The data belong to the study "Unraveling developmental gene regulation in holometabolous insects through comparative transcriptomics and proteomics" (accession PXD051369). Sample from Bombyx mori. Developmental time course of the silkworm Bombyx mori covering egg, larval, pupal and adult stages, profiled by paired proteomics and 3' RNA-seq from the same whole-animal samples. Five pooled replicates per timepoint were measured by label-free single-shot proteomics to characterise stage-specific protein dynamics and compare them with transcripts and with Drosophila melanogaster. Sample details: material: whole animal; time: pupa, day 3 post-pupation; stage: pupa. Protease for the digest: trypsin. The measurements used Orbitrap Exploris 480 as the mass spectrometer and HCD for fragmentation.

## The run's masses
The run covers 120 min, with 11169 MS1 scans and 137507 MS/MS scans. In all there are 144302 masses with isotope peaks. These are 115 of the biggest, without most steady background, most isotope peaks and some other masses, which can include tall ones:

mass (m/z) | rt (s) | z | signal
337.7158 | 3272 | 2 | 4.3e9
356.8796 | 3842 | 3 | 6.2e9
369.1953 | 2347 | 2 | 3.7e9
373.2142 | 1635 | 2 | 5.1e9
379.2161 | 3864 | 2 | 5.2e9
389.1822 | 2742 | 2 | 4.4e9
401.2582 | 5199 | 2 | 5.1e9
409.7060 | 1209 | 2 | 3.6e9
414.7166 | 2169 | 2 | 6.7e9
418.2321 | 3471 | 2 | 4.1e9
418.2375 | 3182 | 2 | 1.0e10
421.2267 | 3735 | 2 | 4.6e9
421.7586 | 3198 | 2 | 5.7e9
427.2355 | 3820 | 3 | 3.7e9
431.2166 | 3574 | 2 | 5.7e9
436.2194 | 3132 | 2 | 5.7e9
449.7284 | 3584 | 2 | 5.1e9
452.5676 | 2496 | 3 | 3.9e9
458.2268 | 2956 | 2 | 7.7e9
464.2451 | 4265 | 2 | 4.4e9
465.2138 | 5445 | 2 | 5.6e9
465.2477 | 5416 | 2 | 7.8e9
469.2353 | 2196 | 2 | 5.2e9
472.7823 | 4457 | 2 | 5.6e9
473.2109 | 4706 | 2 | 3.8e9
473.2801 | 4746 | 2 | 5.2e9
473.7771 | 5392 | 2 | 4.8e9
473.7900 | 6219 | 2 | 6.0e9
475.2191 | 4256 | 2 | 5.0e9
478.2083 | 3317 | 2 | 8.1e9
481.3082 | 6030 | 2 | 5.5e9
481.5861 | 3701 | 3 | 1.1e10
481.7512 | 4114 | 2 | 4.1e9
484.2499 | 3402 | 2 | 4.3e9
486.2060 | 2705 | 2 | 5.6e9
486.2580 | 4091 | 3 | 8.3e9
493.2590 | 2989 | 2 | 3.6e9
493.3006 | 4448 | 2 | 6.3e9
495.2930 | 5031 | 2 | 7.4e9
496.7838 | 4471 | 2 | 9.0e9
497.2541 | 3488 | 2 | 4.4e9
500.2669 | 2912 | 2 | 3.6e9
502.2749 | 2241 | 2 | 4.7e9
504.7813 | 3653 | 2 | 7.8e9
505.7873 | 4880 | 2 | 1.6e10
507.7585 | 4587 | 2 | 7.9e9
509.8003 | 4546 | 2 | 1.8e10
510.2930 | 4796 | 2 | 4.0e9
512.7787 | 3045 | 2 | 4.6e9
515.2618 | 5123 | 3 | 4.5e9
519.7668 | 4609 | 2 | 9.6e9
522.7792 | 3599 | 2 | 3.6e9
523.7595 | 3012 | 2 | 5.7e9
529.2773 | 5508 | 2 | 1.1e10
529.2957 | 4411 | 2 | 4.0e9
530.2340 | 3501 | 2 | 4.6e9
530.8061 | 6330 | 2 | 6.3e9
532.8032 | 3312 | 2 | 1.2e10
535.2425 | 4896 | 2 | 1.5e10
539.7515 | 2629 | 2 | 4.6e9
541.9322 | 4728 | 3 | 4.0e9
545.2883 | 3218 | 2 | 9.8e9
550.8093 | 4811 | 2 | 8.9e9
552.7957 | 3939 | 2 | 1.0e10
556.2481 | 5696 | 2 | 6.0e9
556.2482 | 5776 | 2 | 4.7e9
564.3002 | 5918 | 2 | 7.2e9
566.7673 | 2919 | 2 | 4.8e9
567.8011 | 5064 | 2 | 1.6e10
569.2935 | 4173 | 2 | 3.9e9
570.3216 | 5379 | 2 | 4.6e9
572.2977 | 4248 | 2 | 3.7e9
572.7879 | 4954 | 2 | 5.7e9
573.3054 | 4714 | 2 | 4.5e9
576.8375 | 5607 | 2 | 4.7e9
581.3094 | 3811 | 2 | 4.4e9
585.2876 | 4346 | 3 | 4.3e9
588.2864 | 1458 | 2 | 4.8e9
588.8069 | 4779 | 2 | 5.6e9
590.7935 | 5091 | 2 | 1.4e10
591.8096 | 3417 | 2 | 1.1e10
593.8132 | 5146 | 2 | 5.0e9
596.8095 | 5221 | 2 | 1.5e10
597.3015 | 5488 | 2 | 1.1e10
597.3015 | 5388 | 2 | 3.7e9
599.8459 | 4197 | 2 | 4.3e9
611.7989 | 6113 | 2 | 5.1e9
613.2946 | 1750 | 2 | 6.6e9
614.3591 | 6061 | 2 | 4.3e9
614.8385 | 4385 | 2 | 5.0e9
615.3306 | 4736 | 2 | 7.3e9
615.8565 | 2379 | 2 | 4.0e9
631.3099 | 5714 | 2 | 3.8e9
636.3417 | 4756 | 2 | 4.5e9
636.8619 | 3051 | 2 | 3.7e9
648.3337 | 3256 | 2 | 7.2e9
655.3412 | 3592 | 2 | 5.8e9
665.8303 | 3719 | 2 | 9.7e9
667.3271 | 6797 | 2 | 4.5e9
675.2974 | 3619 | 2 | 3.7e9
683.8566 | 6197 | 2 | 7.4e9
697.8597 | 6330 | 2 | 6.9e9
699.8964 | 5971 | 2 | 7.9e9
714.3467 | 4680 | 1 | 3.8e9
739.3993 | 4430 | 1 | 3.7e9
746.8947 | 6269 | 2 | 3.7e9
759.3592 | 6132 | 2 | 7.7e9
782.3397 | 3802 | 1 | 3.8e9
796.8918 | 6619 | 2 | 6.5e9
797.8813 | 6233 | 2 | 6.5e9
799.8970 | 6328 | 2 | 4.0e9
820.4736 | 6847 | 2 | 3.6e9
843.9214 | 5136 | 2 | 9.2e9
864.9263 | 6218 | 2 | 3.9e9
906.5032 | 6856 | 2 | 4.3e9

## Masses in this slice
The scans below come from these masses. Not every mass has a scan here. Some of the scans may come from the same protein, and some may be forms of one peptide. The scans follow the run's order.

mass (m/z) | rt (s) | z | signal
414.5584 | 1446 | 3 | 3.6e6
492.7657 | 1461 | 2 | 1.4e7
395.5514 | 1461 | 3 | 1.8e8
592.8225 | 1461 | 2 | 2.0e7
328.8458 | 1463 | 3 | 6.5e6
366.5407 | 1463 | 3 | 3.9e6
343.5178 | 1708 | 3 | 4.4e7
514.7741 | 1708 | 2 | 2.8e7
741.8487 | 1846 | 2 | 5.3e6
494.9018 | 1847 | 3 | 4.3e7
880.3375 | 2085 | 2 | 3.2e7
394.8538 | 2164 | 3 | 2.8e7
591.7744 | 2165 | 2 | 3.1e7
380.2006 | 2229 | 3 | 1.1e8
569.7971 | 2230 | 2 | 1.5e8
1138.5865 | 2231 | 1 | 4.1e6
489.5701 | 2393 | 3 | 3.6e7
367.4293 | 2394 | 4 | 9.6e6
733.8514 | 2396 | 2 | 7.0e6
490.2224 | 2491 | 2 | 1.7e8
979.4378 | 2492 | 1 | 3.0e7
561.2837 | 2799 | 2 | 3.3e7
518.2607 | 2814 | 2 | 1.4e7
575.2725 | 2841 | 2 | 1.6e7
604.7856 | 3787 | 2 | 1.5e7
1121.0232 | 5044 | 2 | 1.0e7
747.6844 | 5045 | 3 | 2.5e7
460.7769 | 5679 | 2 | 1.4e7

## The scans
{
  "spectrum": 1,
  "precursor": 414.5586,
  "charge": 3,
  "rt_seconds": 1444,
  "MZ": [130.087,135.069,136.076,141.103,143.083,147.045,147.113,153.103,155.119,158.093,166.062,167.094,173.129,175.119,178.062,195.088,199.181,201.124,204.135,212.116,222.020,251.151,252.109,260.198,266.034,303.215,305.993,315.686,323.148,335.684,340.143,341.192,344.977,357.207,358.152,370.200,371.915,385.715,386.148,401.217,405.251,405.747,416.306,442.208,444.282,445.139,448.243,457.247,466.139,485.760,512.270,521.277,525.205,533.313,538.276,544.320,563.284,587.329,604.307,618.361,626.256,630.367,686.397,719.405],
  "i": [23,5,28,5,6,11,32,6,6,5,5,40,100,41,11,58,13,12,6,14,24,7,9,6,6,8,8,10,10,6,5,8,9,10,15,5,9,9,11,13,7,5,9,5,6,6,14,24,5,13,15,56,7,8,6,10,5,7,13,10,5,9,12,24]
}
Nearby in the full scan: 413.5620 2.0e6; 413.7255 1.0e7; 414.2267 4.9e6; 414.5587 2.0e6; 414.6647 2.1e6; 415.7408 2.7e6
Peptide matches:
* SLAGH(cam)TSDLKR | strong, 90%
Source protein: Ferritin (732949, Q1HQ02)
Interpreted peaks:
y1	175.119
y2	303.215
y5	618.361
y6	719.405
y7++	457.247
y8++	485.760
y9++	521.277
b2	201.124
y1-NH3	158.093
y7-H2O++	448.243
y9-H2O++	512.270
a2	173.129
AGH(cam) internal	323.148

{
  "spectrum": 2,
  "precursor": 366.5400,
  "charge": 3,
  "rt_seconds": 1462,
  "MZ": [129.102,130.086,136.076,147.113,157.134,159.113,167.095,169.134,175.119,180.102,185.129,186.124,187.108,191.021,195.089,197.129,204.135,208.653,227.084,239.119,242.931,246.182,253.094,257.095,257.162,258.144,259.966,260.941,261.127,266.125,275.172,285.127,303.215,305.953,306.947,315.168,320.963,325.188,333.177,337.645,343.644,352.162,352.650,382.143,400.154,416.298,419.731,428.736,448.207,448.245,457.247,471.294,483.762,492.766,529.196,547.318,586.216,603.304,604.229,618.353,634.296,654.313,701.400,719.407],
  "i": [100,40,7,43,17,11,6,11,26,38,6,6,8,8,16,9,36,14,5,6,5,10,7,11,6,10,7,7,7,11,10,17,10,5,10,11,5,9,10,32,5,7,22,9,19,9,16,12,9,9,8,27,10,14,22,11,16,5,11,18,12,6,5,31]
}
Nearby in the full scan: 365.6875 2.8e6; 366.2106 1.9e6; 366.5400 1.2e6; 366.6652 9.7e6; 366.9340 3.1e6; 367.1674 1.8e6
Relative to scan 1, the neutral mass is about 144.06 Da lighter. Recurring here: that scan's y1, y2, y5 and y6.
Peptide matches:
* LAGHTSDLKR | very strong, 99%
Source protein: Ferritin (732949, Q1HQ02)
Interpreted peaks:
y1	175.119
y2	303.215
y3	416.298
y3++	208.653
y5	618.353
y6	719.407
y7++	428.736
y8++	457.247
y9++	492.766
b2	185.129
y4-H2O++	257.162
y6-H2O	701.400
y7-H2O++	419.731
y8-H2O++	448.245
y9-H2O++	483.762
a2	157.134
AGH internal	266.125

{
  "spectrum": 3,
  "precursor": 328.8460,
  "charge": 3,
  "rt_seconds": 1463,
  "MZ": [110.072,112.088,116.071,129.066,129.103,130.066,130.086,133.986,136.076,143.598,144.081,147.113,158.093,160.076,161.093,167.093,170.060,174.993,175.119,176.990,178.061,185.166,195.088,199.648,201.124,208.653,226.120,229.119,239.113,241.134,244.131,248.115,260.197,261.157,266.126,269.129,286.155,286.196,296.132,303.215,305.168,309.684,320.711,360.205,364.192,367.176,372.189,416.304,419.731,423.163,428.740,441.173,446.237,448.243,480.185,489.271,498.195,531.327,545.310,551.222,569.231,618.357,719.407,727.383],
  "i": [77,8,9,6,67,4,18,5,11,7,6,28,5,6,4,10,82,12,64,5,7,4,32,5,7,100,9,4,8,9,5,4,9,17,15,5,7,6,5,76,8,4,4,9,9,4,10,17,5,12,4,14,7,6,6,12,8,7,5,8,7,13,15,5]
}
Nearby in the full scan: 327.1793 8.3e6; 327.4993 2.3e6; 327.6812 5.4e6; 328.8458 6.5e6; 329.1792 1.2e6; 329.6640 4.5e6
Compared with scan 2, the neutral mass is about 113.08 Da lighter. The two peak together, so the shorter may have broken off the longer in the ion source. The peaks in common include that scan's y1, y2, y3, y3++, y5, y6 and y7++.
Peptide matches:
* AGHTSDLKR | very strong, 99%
Source protein: Ferritin (732949, Q1HQ02)
Interpreted peaks:
y1	175.119
y2	303.215
y3	416.304
y3++	208.653
y4	531.327
y5	618.357
y5++	309.684
y6	719.407
y6++	360.205
y7++	428.740
y8+++	305.168
b2	129.066
b3	266.126
b4	367.176
b6	569.231
y1-NH3	158.093
y2-NH3++	143.598
y7-H2O++	419.731
y8-H2O++	448.243
b3-H2O	248.115
b6-H2O	551.222
GH-CO internal	167.093
GH internal	195.088
DL-CO internal	201.124
DL internal	229.119
HT internal	239.113
HTSD internal	441.173
imm. H	110.072
imm. R-NH3	112.088

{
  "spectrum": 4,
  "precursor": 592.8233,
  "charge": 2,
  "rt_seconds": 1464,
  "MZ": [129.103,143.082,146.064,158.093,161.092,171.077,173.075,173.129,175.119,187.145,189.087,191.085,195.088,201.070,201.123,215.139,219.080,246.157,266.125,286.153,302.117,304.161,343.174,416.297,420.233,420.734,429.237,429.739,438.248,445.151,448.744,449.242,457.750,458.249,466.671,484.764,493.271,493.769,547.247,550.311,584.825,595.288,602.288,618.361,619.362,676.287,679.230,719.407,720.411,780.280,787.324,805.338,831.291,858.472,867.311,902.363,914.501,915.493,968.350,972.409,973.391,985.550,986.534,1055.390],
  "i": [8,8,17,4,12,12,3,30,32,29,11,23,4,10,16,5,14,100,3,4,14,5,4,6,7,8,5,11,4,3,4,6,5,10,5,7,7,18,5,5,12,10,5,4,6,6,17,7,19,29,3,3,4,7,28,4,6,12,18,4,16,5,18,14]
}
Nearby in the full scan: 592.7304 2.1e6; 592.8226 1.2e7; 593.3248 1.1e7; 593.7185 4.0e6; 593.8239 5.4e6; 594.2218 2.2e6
Compared with scan 1, this peptide measures about 57.02 Da lighter. Shared peaks include that scan's b2, y1, y5 and y6.
Peptide matches:
* SLAGHTSDLKR | strong, 90%
Source protein: Ferritin (732949, Q1HQ02)
Interpreted peaks:
y1	175.119
y3	416.297
y5	618.361
y6	719.407
b2	201.123
y1-NH3	158.093
a2	173.129

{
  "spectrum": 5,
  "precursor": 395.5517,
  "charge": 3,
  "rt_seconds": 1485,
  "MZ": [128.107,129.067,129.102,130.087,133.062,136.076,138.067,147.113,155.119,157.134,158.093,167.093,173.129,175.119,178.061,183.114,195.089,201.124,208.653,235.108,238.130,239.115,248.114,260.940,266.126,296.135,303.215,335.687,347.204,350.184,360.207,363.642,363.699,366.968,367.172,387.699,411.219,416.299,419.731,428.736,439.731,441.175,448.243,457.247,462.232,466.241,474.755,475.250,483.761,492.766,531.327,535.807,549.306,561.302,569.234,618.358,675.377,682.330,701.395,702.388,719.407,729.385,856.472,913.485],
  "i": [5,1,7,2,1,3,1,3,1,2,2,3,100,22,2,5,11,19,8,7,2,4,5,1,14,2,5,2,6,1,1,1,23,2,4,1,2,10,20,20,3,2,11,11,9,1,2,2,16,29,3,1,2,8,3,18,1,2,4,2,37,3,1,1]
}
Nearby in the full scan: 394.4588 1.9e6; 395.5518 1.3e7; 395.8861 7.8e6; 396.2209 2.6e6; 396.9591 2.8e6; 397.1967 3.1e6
Same neutral mass as scan 4, at another charge and at about the same time. Shared peaks include that scan's b2, y1, y3, y5 and y6.
Peptide matches:
* SLAGHTSDLKR | very strong, 99%
Source protein: Ferritin (732949, Q1HQ02)
Interpreted peaks:
y1	175.119
y2	303.215
y3	416.299
y3++	208.653
y4	531.327
y5	618.358
y6	719.407
y6++	360.207
y7	856.472
y7++	428.736
y8	913.485
y8++	457.247
y9++	492.766
y10++	549.306
b2	201.124
b5	466.241
y1-NH3	158.093
y6-H2O	701.395
y7-H2O++	419.731
y8-H2O++	448.243
y9-H2O++	483.761
b2-H2O	183.114
a2	173.129
AG internal	129.067
GH-CO internal	167.093
GH internal	195.089
HT internal	239.115
AGH internal	266.126
GHT internal	296.135
AGHT internal	367.172
HTSD internal	441.175

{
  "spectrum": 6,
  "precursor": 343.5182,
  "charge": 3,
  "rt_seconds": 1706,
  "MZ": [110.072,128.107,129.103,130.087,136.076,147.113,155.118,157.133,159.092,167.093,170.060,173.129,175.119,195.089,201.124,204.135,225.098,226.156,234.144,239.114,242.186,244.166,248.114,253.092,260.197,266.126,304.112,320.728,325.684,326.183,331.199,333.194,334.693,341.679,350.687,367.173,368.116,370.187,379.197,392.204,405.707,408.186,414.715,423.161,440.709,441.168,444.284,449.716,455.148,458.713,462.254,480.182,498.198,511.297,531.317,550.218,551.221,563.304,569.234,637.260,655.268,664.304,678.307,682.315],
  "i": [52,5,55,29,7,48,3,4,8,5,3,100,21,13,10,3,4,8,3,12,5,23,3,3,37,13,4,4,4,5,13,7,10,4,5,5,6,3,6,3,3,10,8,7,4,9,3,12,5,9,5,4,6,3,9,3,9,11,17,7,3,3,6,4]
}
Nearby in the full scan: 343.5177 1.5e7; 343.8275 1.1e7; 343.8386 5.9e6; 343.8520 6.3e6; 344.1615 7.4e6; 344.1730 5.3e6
Relative to scan 4, the neutral mass is about 156.10 Da lighter. Recurring here: that scan's b2. Shifted by that mass: that scan's y3 to 260.197 (y2 here), y5 to 462.254 (y4 here), y6 to 563.304 (y5 here).
Peptide matches:
* SLAGHTSDLK | very strong, 99%
Source protein: Ferritin (732949, Q1HQ02)
Interpreted peaks:
y1	147.113
y2	260.197
y4	462.254
y5	563.304
y6++	350.687
y7++	379.197
y8++	414.715
b2	201.124
y1-H2O	129.103
y1-NH3	130.087
y2-H2O	242.186
y6-H2O++	341.679
y7-H2O++	370.187
y8-H2O++	405.707
a2	173.129
a3	244.166
GH-CO internal	167.093
GH internal	195.089
HT internal	239.114
AGH internal	266.126
TSD internal	304.112
AGHT internal	367.173
imm. H	110.072

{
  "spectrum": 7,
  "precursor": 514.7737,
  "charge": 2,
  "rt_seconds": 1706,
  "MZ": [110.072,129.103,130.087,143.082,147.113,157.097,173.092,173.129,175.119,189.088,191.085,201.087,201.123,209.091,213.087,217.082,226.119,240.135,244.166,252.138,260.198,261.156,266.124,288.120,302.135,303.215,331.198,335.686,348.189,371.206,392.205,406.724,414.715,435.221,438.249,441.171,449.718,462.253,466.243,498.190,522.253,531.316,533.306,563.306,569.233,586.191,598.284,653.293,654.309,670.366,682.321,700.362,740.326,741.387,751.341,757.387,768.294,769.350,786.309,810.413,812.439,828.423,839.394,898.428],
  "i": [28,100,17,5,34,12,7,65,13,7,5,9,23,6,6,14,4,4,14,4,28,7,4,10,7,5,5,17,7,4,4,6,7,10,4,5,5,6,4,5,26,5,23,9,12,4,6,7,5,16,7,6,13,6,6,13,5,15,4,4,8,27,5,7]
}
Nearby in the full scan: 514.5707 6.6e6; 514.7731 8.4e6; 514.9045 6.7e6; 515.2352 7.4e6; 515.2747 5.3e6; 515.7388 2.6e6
Same neutral mass as scan 6, at another charge and at about the same time. The peaks in common include scan 6's b2, y1, y2, y4, y5 and y8++.
Peptide matches:
* SLAGHTSDLK | very strong, 99%
Source protein: Ferritin (732949, Q1HQ02)
Interpreted peaks:
y1	147.113
y2	260.198
y4	462.253
y5	563.306
y6	700.362
y7	757.387
y8	828.423
y8++	414.715
b2	201.123
b5	466.243
b8	769.350
y1-H2O	129.103
y1-NH3	130.087
y8-H2O	810.413
b8-H2O	751.341
a2	173.129
a3	244.166
a5	438.249
TS internal	189.088
AGH internal	266.124
HTSD internal	441.171
imm. H	110.072

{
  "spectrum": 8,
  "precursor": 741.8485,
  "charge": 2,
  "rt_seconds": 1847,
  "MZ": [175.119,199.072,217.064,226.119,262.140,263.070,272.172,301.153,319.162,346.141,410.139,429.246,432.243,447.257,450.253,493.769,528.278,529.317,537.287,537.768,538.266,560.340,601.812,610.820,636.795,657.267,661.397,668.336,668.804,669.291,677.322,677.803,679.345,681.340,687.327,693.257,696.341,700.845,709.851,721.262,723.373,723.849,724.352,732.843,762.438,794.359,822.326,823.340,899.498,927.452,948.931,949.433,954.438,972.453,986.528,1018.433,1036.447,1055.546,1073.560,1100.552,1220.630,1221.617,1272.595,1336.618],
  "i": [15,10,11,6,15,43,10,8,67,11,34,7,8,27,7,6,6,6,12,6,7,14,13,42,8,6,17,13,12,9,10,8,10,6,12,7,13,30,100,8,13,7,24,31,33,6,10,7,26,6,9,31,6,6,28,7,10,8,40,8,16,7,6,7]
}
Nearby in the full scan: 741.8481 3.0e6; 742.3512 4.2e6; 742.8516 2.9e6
Peptide matches:
* M(ox)DFSSHTTLKGDK | very strong, 99%
Source protein: Ferritin (732949, Q1HQ02)
Interpreted peaks:
y2	262.140
y3	319.162
y4	447.257
y5	560.340
y6	661.397
y7	762.438
y8	899.498
y8++	450.253
y9	986.528
y9++	493.769
y10	1073.560
y10++	537.287
y11	1220.630
y11++	610.820
y12++	668.336
b2	263.070
b3	410.139
b6	721.262
b9	1036.447
b12++	668.804
y3-H2O	301.153
y4-H2O	429.246
y10-H2O	1055.546
y10-H2O++	528.278
y11-H2O++	601.812
b2-CH4SO	199.072
b3-CH4SO	346.141
b6-CH4SO	657.267
b9-H2O	1018.433
b12-CH4SO	1272.595
parent-CH4SO++	709.851
parent-H2O++	732.843

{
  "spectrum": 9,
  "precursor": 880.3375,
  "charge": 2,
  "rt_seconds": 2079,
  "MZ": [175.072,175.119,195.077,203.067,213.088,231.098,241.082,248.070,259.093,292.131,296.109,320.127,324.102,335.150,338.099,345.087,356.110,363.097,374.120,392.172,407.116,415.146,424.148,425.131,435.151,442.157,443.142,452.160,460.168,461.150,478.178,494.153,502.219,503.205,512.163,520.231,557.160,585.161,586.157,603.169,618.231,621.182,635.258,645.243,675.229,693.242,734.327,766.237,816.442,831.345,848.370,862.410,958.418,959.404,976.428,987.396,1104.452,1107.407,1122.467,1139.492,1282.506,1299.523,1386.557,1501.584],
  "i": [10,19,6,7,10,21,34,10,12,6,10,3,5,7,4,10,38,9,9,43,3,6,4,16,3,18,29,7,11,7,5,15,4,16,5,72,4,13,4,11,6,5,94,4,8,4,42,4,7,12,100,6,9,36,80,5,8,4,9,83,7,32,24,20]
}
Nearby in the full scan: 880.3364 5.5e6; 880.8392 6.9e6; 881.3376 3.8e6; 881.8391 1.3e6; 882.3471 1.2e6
Peptide matches:
* EEDSC(cam)YQNVDQGC(cam)R | very strong, 99%
Source protein: Ferritin (732949, Q1HQ02)
Interpreted peaks:
y1	175.119
y2	335.150
y3	392.172
y4	520.231
y5	635.258
y6	734.327
y7	848.370
y8	976.428
y9	1139.492
y10	1299.523
y11	1386.557
y12	1501.584
b2	259.093
b3	374.120
b4	461.150
b5	621.182
y4-H2O	502.219
y4-NH3	503.205
y5-NH3	618.231
y7-NH3	831.345
y8-H2O	958.418
y8-NH3	959.404
y9-NH3	1122.467
y10-NH3	1282.506
b2-H2O	241.082
b3-H2O	356.110
b4-H2O	443.142
b5-H2O	603.169
b6-H2O	766.237
b9-H2O	1107.407
a2	231.098
DS-CO internal	175.072
DS internal	203.067
SC(cam) internal	248.070
YQ internal	292.131
C(cam)Y-CO internal	296.109
C(cam)Y internal	324.102
DSC(cam)-H2O internal	345.087
DSC(cam) internal	363.097
C(cam)YQ internal	452.160

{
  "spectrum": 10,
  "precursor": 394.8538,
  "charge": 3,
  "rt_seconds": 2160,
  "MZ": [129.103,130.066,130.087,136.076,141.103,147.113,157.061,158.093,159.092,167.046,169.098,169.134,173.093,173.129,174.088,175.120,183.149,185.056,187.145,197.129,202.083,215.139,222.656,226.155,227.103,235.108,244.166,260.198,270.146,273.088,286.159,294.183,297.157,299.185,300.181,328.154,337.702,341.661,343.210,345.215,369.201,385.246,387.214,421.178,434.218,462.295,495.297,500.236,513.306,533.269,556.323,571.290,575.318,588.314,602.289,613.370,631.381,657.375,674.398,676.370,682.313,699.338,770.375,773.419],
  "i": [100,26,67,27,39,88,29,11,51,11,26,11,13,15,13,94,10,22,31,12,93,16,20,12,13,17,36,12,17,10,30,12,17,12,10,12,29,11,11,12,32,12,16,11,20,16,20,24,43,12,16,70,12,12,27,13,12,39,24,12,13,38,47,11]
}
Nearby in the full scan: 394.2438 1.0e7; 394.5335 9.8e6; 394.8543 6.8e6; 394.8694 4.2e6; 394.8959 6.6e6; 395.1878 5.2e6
Against scan 8, this peptide measures about 300.14 Da lighter. Shifted by that mass, divided by the ion's charge: that scan's y4 to 147.113 (y1 here), y5 to 260.198 (y2 here), y7 to 462.295 (y4 here), y8++ to 300.181 (y5++ here), y10 to 773.419 (y7 here).
Peptide matches:
* M(ox)DFSSHTTLK | strong, 90%
Source protein: Ferritin (732949, Q1HQ02)
Interpreted peaks:
y1	147.113
y2	260.198
y4	462.295
y5++	300.181
y7	773.419
y7++	387.214
y1-H2O	129.103
y1-NH3	130.087

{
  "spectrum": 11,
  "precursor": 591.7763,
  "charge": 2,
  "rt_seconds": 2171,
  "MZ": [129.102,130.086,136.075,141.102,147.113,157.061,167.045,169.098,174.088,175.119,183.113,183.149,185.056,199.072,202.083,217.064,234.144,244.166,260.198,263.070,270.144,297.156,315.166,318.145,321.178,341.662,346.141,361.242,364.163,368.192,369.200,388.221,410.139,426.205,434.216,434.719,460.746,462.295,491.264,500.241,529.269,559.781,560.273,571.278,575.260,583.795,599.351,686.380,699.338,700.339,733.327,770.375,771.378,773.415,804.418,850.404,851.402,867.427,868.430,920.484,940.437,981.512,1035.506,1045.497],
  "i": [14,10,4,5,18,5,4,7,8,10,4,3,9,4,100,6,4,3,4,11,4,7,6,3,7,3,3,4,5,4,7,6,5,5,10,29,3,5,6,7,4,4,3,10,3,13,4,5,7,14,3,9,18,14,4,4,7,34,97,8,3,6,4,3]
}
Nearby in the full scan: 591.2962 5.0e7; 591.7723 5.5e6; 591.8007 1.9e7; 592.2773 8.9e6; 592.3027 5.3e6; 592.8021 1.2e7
Same neutral mass as scan 10, at another charge and at about the same time. The peaks in common include scan 10's y1, y2, y4 and y7.
Peptide matches:
* M(ox)DFSSHTTLK | strong, 90%
Source protein: Ferritin (732949, Q1HQ02)
Interpreted peaks:
y1	147.113
y2	260.198
y3	361.242
y4	462.295
y5	599.351
y6	686.380
y7	773.415
y8	920.484
y8++	460.746
y9	1035.506
b2	263.070
b3	410.139
y1-H2O	129.102
y1-NH3	130.086
b2-CH4SO	199.072
b3-CH4SO	346.141
parent-CH4SO++	559.781

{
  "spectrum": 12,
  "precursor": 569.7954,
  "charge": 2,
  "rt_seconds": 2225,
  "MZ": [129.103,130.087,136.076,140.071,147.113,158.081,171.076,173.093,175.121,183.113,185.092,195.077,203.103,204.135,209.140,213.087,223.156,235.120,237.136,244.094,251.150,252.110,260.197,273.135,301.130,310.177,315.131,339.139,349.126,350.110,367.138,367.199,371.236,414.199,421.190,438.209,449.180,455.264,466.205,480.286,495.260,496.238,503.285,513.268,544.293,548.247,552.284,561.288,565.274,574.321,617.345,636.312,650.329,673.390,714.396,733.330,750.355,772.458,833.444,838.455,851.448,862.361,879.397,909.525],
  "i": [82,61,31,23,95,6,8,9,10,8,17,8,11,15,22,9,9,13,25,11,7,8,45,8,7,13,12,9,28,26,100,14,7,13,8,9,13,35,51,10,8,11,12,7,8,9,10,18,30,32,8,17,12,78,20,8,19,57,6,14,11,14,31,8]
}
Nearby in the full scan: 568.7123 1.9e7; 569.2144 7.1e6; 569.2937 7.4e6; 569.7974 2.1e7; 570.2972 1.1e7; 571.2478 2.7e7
Peptide matches:
* DNHVVANELK | very strong, 99%
Source protein: Ferritin (732949, Q1HQ02)
Interpreted peaks:
y1	147.113
y2	260.197
y4	503.285
y5	574.321
y6	673.390
y7	772.458
y8	909.525
y8++	455.264
b3	367.138
b4	466.205
b5	565.274
b6	636.312
b7	750.355
b8	879.397
y1-H2O	129.103
y1-NH3	130.087
b3-H2O	349.126
b3-NH3	350.110
b4-NH3	449.180
b5-NH3	548.247
b7-NH3	733.330
a3	339.139
a4	438.209
parent-NH3++	561.288
HV-CO internal	209.140
HV internal	237.136
NE internal	244.094
NH internal	252.110
ANE internal	315.131
VANE internal	414.199

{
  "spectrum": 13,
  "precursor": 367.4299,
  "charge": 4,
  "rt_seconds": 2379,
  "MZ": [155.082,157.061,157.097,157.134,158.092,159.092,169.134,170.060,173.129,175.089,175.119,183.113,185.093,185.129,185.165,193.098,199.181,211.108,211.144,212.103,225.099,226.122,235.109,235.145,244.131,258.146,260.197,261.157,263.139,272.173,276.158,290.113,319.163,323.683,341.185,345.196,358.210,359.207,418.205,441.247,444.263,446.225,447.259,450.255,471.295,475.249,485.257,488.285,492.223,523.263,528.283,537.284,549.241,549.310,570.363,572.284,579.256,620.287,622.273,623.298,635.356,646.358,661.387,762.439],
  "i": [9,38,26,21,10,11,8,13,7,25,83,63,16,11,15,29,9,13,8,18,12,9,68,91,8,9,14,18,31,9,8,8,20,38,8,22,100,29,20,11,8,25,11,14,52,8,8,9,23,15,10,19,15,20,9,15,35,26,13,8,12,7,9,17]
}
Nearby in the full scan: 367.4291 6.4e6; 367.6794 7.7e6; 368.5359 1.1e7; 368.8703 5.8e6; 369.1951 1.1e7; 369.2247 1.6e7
Against scan 8, this peptide measures about 15.99 Da lighter. Shared peaks include that scan's y3, y4, y6, y7, y8++ and y10++.
Peptide matches:
* MDFSSHTTLKGDK | strong, 90%
Source protein: Ferritin (732949, Q1HQ02)
Interpreted peaks:
y3	319.163
y4	447.259
y6	661.387
y7	762.439
y8++	450.255
y10++	537.284
y2-H2O	244.131
y8-H2O++	441.247
y9-NH3++	485.257
y10-H2O++	528.283

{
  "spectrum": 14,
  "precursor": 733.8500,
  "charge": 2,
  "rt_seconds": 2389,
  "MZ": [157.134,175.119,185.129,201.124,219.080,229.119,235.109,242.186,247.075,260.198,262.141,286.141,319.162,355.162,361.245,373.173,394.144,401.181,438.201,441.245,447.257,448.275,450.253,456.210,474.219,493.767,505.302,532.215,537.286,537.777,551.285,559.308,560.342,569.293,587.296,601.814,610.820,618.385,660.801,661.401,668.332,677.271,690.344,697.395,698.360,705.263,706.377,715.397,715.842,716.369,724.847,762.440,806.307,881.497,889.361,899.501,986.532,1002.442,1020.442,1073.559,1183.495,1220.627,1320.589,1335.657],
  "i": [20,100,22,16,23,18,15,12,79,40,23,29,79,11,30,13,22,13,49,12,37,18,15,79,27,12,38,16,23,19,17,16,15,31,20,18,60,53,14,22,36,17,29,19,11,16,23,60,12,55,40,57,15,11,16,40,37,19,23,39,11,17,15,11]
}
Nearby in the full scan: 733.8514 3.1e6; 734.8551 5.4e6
Same neutral mass as scan 13, in a different charge state and at about the same time. Shared peaks include that scan's y3, y4, y7, y8++ and y10++.
Peptide matches:
* MDFSSHTTLKGDK | very strong, 99%
Source protein: Ferritin (732949, Q1HQ02)
Interpreted peaks:
y2	262.141
y3	319.162
y4	447.257
y5	560.342
y7	762.440
y8	899.501
y8++	450.253
y9	986.532
y9++	493.767
y10	1073.559
y10++	537.286
y11	1220.627
y11++	610.820
y12	1335.657
y12++	668.332
b2	247.075
b3	394.144
b6	705.263
b7	806.307
b9	1020.442
b12	1320.589
b12++	660.801
y8-H2O	881.497
y8-H2O++	441.245
y11-H2O++	601.814
b8-H2O	889.361
b9-H2O	1002.442
a2	219.080
a6	677.271
parent-H2O++	724.847
FS internal	235.109
LK internal	242.186

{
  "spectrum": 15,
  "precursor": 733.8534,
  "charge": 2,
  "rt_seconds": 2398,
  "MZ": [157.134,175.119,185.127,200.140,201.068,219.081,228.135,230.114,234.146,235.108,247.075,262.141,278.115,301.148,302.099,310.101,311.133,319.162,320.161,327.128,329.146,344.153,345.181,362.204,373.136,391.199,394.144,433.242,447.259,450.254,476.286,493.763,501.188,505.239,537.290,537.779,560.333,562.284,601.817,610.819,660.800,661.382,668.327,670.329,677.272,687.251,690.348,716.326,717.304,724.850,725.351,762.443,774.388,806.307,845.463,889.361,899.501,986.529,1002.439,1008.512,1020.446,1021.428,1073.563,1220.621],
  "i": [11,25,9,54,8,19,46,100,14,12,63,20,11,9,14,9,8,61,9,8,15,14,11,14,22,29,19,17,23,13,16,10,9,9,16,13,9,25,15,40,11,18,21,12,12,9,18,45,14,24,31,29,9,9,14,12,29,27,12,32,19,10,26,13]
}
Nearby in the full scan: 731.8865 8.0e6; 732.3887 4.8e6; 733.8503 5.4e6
The same neutral mass as scan 13, in a different charge state and at about the same time. The peaks in common include scan 13's y3, y4, y6, y7, y8++ and y10++.
Peptide matches:
* MDFSSHTTLKGDK | very strong, 99%
Source protein: Ferritin (732949, Q1HQ02)
Interpreted peaks:
y2	262.141
y3	319.162
y4	447.259
y5	560.333
y6	661.382
y7	762.443
y8	899.501
y8++	450.254
y9	986.529
y9++	493.763
y10	1073.563
y10++	537.290
y11	1220.621
y11++	610.819
y12++	668.327
b2	247.075
b3	394.144
b7	806.307
b9	1020.446
b12++	660.800
y3-H2O	301.148
y11-H2O++	601.817
b6-H2O	687.251
b8-H2O	889.361
b9-H2O	1002.439
a2	219.081
parent-H2O++	724.850
parent-NH3++	725.351
FS internal	235.108

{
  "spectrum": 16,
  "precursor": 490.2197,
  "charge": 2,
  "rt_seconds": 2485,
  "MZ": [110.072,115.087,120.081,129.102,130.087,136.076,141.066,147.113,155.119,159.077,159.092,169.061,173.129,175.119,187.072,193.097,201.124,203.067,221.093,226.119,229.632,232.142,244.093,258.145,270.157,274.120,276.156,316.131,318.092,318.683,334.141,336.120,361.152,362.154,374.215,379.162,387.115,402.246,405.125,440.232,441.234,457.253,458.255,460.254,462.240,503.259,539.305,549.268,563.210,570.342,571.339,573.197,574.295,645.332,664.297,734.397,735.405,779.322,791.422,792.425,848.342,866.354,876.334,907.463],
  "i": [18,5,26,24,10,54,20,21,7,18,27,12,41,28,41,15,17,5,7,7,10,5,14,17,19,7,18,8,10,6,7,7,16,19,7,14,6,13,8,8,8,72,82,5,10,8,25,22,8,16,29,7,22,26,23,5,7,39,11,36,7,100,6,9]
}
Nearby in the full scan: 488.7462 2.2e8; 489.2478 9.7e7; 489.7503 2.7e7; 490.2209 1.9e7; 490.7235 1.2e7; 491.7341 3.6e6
Peptide matches:
* LSDDSWEK | strong, 90%
Source protein: Ferritin (732949, Q1HQ02)
Interpreted peaks:
y1	147.113
y2	276.156
y3	462.240
y4	549.268
y5	664.297
y6	779.322
y7	866.354
b2	201.124
y1-H2O	129.102
y1-NH3	130.087
y2-H2O	258.145
y7-H2O	848.342
a2	173.129
SDD internal	318.092
SDDS internal	405.125
imm. W	159.092

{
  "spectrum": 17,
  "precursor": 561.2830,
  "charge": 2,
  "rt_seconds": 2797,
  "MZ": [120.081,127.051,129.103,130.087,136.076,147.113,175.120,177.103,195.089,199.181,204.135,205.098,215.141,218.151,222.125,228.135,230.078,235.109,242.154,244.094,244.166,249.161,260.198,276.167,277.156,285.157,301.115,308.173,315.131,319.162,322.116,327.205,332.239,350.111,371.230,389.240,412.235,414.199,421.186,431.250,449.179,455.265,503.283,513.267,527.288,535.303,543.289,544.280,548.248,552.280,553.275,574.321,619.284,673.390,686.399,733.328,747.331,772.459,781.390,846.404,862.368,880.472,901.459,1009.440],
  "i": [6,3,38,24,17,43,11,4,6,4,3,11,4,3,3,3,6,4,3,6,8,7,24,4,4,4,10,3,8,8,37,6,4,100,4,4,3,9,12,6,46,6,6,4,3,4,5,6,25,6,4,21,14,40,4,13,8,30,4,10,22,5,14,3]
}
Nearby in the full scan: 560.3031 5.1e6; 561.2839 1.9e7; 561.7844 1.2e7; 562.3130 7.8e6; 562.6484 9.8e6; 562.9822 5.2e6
Compared with scan 12, this peptide measures about 17.02 Da lighter. Recurring here: that scan's y1, y2, y4, y5, y6, y7 and y8++. Shifted by that mass: that scan's b3 to 350.111, b4 to 449.179, b5 to 548.248, b6 to 619.284, b7 to 733.328.
Peptide matches:
* DN(-nh3)HVVANELK | moderate, 70%
Source protein: Ferritin (732949, Q1HQ02), if the peptide is right
Interpreted peaks:
y1	147.113
y2	260.198
y3	389.240
y4	503.283
y5	574.321
y6	673.390
y7	772.459
y8++	455.265
b3	350.111
b4	449.179
b5	548.248
b6	619.284
b7	733.328
b8	862.368
y1-H2O	129.103
y1-NH3	130.087
y3-H2O	371.230
a3	322.116
a4	421.186
parent-H2O++	552.280
NE internal	244.094
VAN internal	285.157
ANE internal	315.131
VANE internal	414.199

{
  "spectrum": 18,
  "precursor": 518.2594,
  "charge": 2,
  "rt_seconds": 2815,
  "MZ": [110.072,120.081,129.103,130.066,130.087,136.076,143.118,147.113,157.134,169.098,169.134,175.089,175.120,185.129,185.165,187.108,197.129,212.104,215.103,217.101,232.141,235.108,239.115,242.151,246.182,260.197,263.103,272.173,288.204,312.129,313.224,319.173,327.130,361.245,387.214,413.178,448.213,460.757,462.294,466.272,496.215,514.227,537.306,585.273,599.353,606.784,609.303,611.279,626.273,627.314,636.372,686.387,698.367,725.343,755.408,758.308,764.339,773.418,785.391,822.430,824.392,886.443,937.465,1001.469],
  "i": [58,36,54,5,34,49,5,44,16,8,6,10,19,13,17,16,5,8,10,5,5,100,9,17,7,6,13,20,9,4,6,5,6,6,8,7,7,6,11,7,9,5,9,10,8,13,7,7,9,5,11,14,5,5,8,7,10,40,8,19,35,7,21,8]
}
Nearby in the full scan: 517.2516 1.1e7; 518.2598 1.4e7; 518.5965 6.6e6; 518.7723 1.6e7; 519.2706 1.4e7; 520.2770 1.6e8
Relative to scan 11, the neutral mass is about 147.03 Da lighter. Recurring here: scan 11's y1, y2, y3, y4, y5, y6 and y7. Moved by the same mass: that scan's b3 to 263.103 (b2 here).
Peptide matches:
* DFSSHTTLK | very strong, 99%
Source protein: Ferritin (732949, Q1HQ02)
Interpreted peaks:
y1	147.113
y2	260.197
y3	361.245
y4	462.294
y5	599.353
y6	686.387
y7	773.418
y7++	387.214
b2	263.103
y1-H2O	129.103
y1-NH3	130.087
y7-H2O	755.408
b7-H2O	758.308
a2	235.108
HT internal	239.115
SSH internal	312.129
SSHT internal	413.178
imm. H	110.072
imm. F	120.081

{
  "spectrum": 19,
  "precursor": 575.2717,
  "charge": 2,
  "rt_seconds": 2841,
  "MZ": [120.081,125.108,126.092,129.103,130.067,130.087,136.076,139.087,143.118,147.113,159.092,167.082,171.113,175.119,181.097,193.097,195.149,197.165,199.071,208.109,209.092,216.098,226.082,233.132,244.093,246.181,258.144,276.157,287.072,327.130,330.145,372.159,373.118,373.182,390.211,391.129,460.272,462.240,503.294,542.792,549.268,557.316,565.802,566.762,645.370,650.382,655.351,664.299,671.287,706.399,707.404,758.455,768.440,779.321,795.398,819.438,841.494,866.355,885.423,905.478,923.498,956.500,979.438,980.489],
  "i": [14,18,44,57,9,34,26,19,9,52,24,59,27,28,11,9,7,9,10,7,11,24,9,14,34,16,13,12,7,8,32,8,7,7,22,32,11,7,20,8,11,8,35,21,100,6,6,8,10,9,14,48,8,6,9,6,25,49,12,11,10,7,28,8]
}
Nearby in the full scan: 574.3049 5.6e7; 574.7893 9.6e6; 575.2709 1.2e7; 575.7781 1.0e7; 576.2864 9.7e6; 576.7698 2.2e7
Against scan 16, this peptide measures about 170.10 Da heavier. The peaks in common include that scan's y1, y2, y3, y4, y5, y6 and y7.
Peptide matches:
* (ac)-KLSDDSWEK | strong, 90%
Source protein: Ferritin (732949, Q1HQ02)
Interpreted peaks:
y1	147.113
y2	276.157
y3	462.240
y4	549.268
y5	664.299
y6	779.321
y7	866.355
y8	979.438
b1	171.113
y1-H2O	129.103
y1-NH3	130.087
y2-H2O	258.144
b6-NH3	671.287
a1	143.118
parent-NH3++	566.762
imm. W	159.092

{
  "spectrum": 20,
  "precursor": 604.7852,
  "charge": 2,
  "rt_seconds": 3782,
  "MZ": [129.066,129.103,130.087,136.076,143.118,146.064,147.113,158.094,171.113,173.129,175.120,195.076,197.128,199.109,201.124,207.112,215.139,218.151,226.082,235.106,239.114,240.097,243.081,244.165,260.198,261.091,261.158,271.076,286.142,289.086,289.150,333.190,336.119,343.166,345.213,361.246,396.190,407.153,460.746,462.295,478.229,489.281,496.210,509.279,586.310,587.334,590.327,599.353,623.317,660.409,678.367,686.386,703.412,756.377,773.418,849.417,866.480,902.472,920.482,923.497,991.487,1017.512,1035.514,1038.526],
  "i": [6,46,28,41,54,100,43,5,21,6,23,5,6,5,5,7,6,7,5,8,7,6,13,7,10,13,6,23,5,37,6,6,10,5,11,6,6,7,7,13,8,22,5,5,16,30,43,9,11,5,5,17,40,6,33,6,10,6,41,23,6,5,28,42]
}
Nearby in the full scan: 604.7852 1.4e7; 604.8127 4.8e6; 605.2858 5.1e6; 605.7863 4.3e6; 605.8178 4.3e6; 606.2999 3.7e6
Against scan 10, this peptide measures about 26.02 Da heavier. Shared peaks include that scan's y1, y2, y4 and y7.
Peptide matches:
* (ac)-MDFSSHTTLK | moderate, 75%
Source protein: Ferritin (732949, Q1HQ02), if the peptide is right
Interpreted peaks:
y1	147.113
y2	260.198
y3	361.246
y4	462.295
y5	599.353
y6	686.386
y7	773.418
y8	920.482
y8++	460.746
y9	1035.514
b2	289.086
y1-H2O	129.103
y1-NH3	130.087
y8-H2O	902.472
y9-H2O	1017.512
b2-H2O	271.076
a1	146.064
a2	261.091
TL-H2O internal	197.128
FS-CO internal	207.112
TL internal	215.139
FS internal	235.106
HT internal	239.114

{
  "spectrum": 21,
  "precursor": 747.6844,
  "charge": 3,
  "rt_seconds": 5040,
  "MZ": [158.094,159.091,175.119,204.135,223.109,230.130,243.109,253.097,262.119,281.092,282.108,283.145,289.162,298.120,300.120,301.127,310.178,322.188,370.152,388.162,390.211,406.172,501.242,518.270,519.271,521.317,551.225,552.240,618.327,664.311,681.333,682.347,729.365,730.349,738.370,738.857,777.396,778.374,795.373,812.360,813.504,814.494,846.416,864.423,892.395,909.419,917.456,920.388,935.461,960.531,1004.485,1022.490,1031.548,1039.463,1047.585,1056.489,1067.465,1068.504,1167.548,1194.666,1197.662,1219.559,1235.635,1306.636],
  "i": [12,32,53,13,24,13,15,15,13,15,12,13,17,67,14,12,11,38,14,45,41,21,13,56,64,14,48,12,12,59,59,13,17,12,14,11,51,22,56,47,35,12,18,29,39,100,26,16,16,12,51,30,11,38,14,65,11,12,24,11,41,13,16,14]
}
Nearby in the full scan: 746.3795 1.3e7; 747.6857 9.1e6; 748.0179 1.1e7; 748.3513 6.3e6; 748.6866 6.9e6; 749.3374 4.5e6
Peptide matches:
* SYHYLLSASYFNNYQTNR | very strong, 99%
Source protein: Ferritin (732949, Q1HQ02)
Interpreted peaks:
y1	175.119
y2	289.162
y3	390.211
y4	518.270
y5	681.333
y6	795.373
y7	909.419
y8	1056.489
y9	1219.559
b3	388.162
b4	551.225
b5	664.311
b6	777.396
b7	864.423
b8	935.461
b9	1022.490
y1-NH3	158.094
y4-NH3	501.242
y7-NH3	892.395
y8-NH3	1039.463
y17-H2O++	1068.504
b3-H2O	370.152
b7-H2O	846.416
b8-H2O	917.456
b9-H2O	1004.485
b10-H2O	1167.548
a2	223.109
FN internal	262.119
NYQ internal	406.172

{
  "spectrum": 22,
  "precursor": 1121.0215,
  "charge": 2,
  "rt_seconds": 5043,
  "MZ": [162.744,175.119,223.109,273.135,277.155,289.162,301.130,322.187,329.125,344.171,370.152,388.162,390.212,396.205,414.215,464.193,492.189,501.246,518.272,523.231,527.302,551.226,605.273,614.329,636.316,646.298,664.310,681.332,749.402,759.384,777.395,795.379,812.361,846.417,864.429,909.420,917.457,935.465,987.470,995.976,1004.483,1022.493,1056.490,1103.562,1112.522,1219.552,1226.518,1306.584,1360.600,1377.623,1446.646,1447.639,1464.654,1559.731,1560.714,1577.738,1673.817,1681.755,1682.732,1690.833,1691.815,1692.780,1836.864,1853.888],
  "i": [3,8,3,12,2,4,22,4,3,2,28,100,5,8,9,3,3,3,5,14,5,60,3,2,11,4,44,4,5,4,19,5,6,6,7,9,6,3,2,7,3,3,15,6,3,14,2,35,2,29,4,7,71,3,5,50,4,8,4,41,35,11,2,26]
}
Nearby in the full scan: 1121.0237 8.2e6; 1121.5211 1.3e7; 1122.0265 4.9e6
Same neutral mass as scan 21, in a different charge state and at about the same time. The peaks in common include that scan's y2, y3, y4, y5, y6, y7, y8 and y9.
Peptide matches:
* SYHYLLSASYFNNYQTNR | very strong, 99%
Source protein: Ferritin (732949, Q1HQ02)
Interpreted peaks:
y1	175.119
y2	289.162
y3	390.212
y4	518.272
y5	681.332
y6	795.379
y7	909.420
y8	1056.490
y9	1219.552
y10	1306.584
y11	1377.623
y12	1464.654
y13	1577.738
y14	1690.833
y15	1853.888
y16++	995.976
b3	388.162
b4	551.226
b5	664.310
b6	777.395
b7	864.429
b8	935.465
b9	1022.493
b13	1560.714
y4-NH3	501.246
y11-NH3	1360.600
y12-NH3	1447.639
y13-H2O	1559.731
y15-NH3	1836.864
y16-NH3++	987.470
b3-H2O	370.152
b5-H2O	646.298
b6-H2O	759.384
b7-H2O	846.417
b8-H2O	917.457
b9-H2O	1004.483
a2	223.109
a4	523.231
a5	636.316
a6	749.402
YH-CO internal	273.135
YL internal	277.155
YH internal	301.130
HYL internal	414.215
YHY internal	464.193
HYLL internal	527.302

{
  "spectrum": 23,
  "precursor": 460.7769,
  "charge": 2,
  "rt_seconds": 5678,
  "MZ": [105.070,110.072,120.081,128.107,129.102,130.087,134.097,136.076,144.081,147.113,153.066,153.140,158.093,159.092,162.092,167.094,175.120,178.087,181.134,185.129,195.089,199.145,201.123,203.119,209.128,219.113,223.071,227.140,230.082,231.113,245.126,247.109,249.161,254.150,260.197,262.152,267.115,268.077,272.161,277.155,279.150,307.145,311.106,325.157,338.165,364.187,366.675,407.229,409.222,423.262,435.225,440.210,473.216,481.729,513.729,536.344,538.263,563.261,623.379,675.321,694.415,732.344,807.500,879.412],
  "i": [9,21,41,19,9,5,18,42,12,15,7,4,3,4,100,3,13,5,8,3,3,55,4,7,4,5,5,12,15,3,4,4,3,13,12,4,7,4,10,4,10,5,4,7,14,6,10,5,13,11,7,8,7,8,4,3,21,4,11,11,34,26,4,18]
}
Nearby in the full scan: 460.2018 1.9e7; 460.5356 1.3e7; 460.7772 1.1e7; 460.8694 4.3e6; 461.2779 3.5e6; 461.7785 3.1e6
Peptide matches:
* (ac)-ALASLYLK | strong, 85%
Source protein: Ferritin (732949, Q1HQ02)
Interpreted peaks:
y1	147.113
y2	260.197
y3	423.262
y4	536.344
y5	623.379
y6	694.415
y7	807.500
b2	227.140
y1-H2O	129.102
y1-NH3	130.087
b2-H2O	209.128
a2	199.145
LAS-H2O internal	254.150
LAS internal	272.161
SLY internal	364.187
ASLY internal	435.225
imm. Y	136.076

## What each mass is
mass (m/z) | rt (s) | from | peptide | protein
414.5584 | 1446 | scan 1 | SLAGH(cam)TSDLKR | Ferritin (Q1HQ02)
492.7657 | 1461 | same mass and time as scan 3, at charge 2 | AGHTSDLKR | Ferritin (Q1HQ02)
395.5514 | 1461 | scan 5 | SLAGHTSDLKR | Ferritin (Q1HQ02)
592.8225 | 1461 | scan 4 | SLAGHTSDLKR | Ferritin (Q1HQ02)
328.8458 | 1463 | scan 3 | AGHTSDLKR | Ferritin (Q1HQ02)
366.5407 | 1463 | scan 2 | LAGHTSDLKR | Ferritin (Q1HQ02)
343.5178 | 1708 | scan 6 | SLAGHTSDLK | Ferritin (Q1HQ02)
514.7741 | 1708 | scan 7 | SLAGHTSDLK | Ferritin (Q1HQ02)
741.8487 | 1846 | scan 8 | M(ox)DFSSHTTLKGDK | Ferritin (Q1HQ02)
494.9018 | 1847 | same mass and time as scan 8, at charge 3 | M(ox)DFSSHTTLKGDK | Ferritin (Q1HQ02)
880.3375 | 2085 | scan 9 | EEDSC(cam)YQNVDQGC(cam)R | Ferritin (Q1HQ02)
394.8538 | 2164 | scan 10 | M(ox)DFSSHTTLK | Ferritin (Q1HQ02)
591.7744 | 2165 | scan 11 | M(ox)DFSSHTTLK | Ferritin (Q1HQ02)
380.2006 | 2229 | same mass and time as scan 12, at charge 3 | DNHVVANELK | Ferritin (Q1HQ02)
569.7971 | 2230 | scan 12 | DNHVVANELK | Ferritin (Q1HQ02)
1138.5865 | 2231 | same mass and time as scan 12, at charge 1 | DNHVVANELK | Ferritin (Q1HQ02)
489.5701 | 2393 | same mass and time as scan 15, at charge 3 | MDFSSHTTLKGDK | Ferritin (Q1HQ02)
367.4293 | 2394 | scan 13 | MDFSSHTTLKGDK | Ferritin (Q1HQ02)
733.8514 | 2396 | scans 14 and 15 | MDFSSHTTLKGDK | Ferritin (Q1HQ02)
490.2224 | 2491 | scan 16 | LSDDSWEK | Ferritin (Q1HQ02)
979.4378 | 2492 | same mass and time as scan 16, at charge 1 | LSDDSWEK | Ferritin (Q1HQ02)
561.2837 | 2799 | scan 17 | DN(-nh3)HVVANELK (uncertain) | Ferritin (Q1HQ02), if the peptide is right
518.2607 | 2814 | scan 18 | DFSSHTTLK | Ferritin (Q1HQ02)
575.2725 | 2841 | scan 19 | (ac)-KLSDDSWEK | Ferritin (Q1HQ02)
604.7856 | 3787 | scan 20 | (ac)-MDFSSHTTLK (uncertain) | Ferritin (Q1HQ02), if the peptide is right
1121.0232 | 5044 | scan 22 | SYHYLLSASYFNNYQTNR | Ferritin (Q1HQ02)
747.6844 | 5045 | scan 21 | SYHYLLSASYFNNYQTNR | Ferritin (Q1HQ02)
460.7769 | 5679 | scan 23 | (ac)-ALASLYLK | Ferritin (Q1HQ02)

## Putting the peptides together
- Scans 1, 2, 3, 4, 5, 6, 7, 8, 9, 10, 11, 12, 13, 14, 15, 16, 18, 19, 21, 22 and 23: 13 peptides of Ferritin (732949, Q1HQ02). These scans cover residues 18-31, 48-65, 67-84, 93-101, 116-128 and 194-204 of its 229 residues. Scans 17 and 20 may belong here too.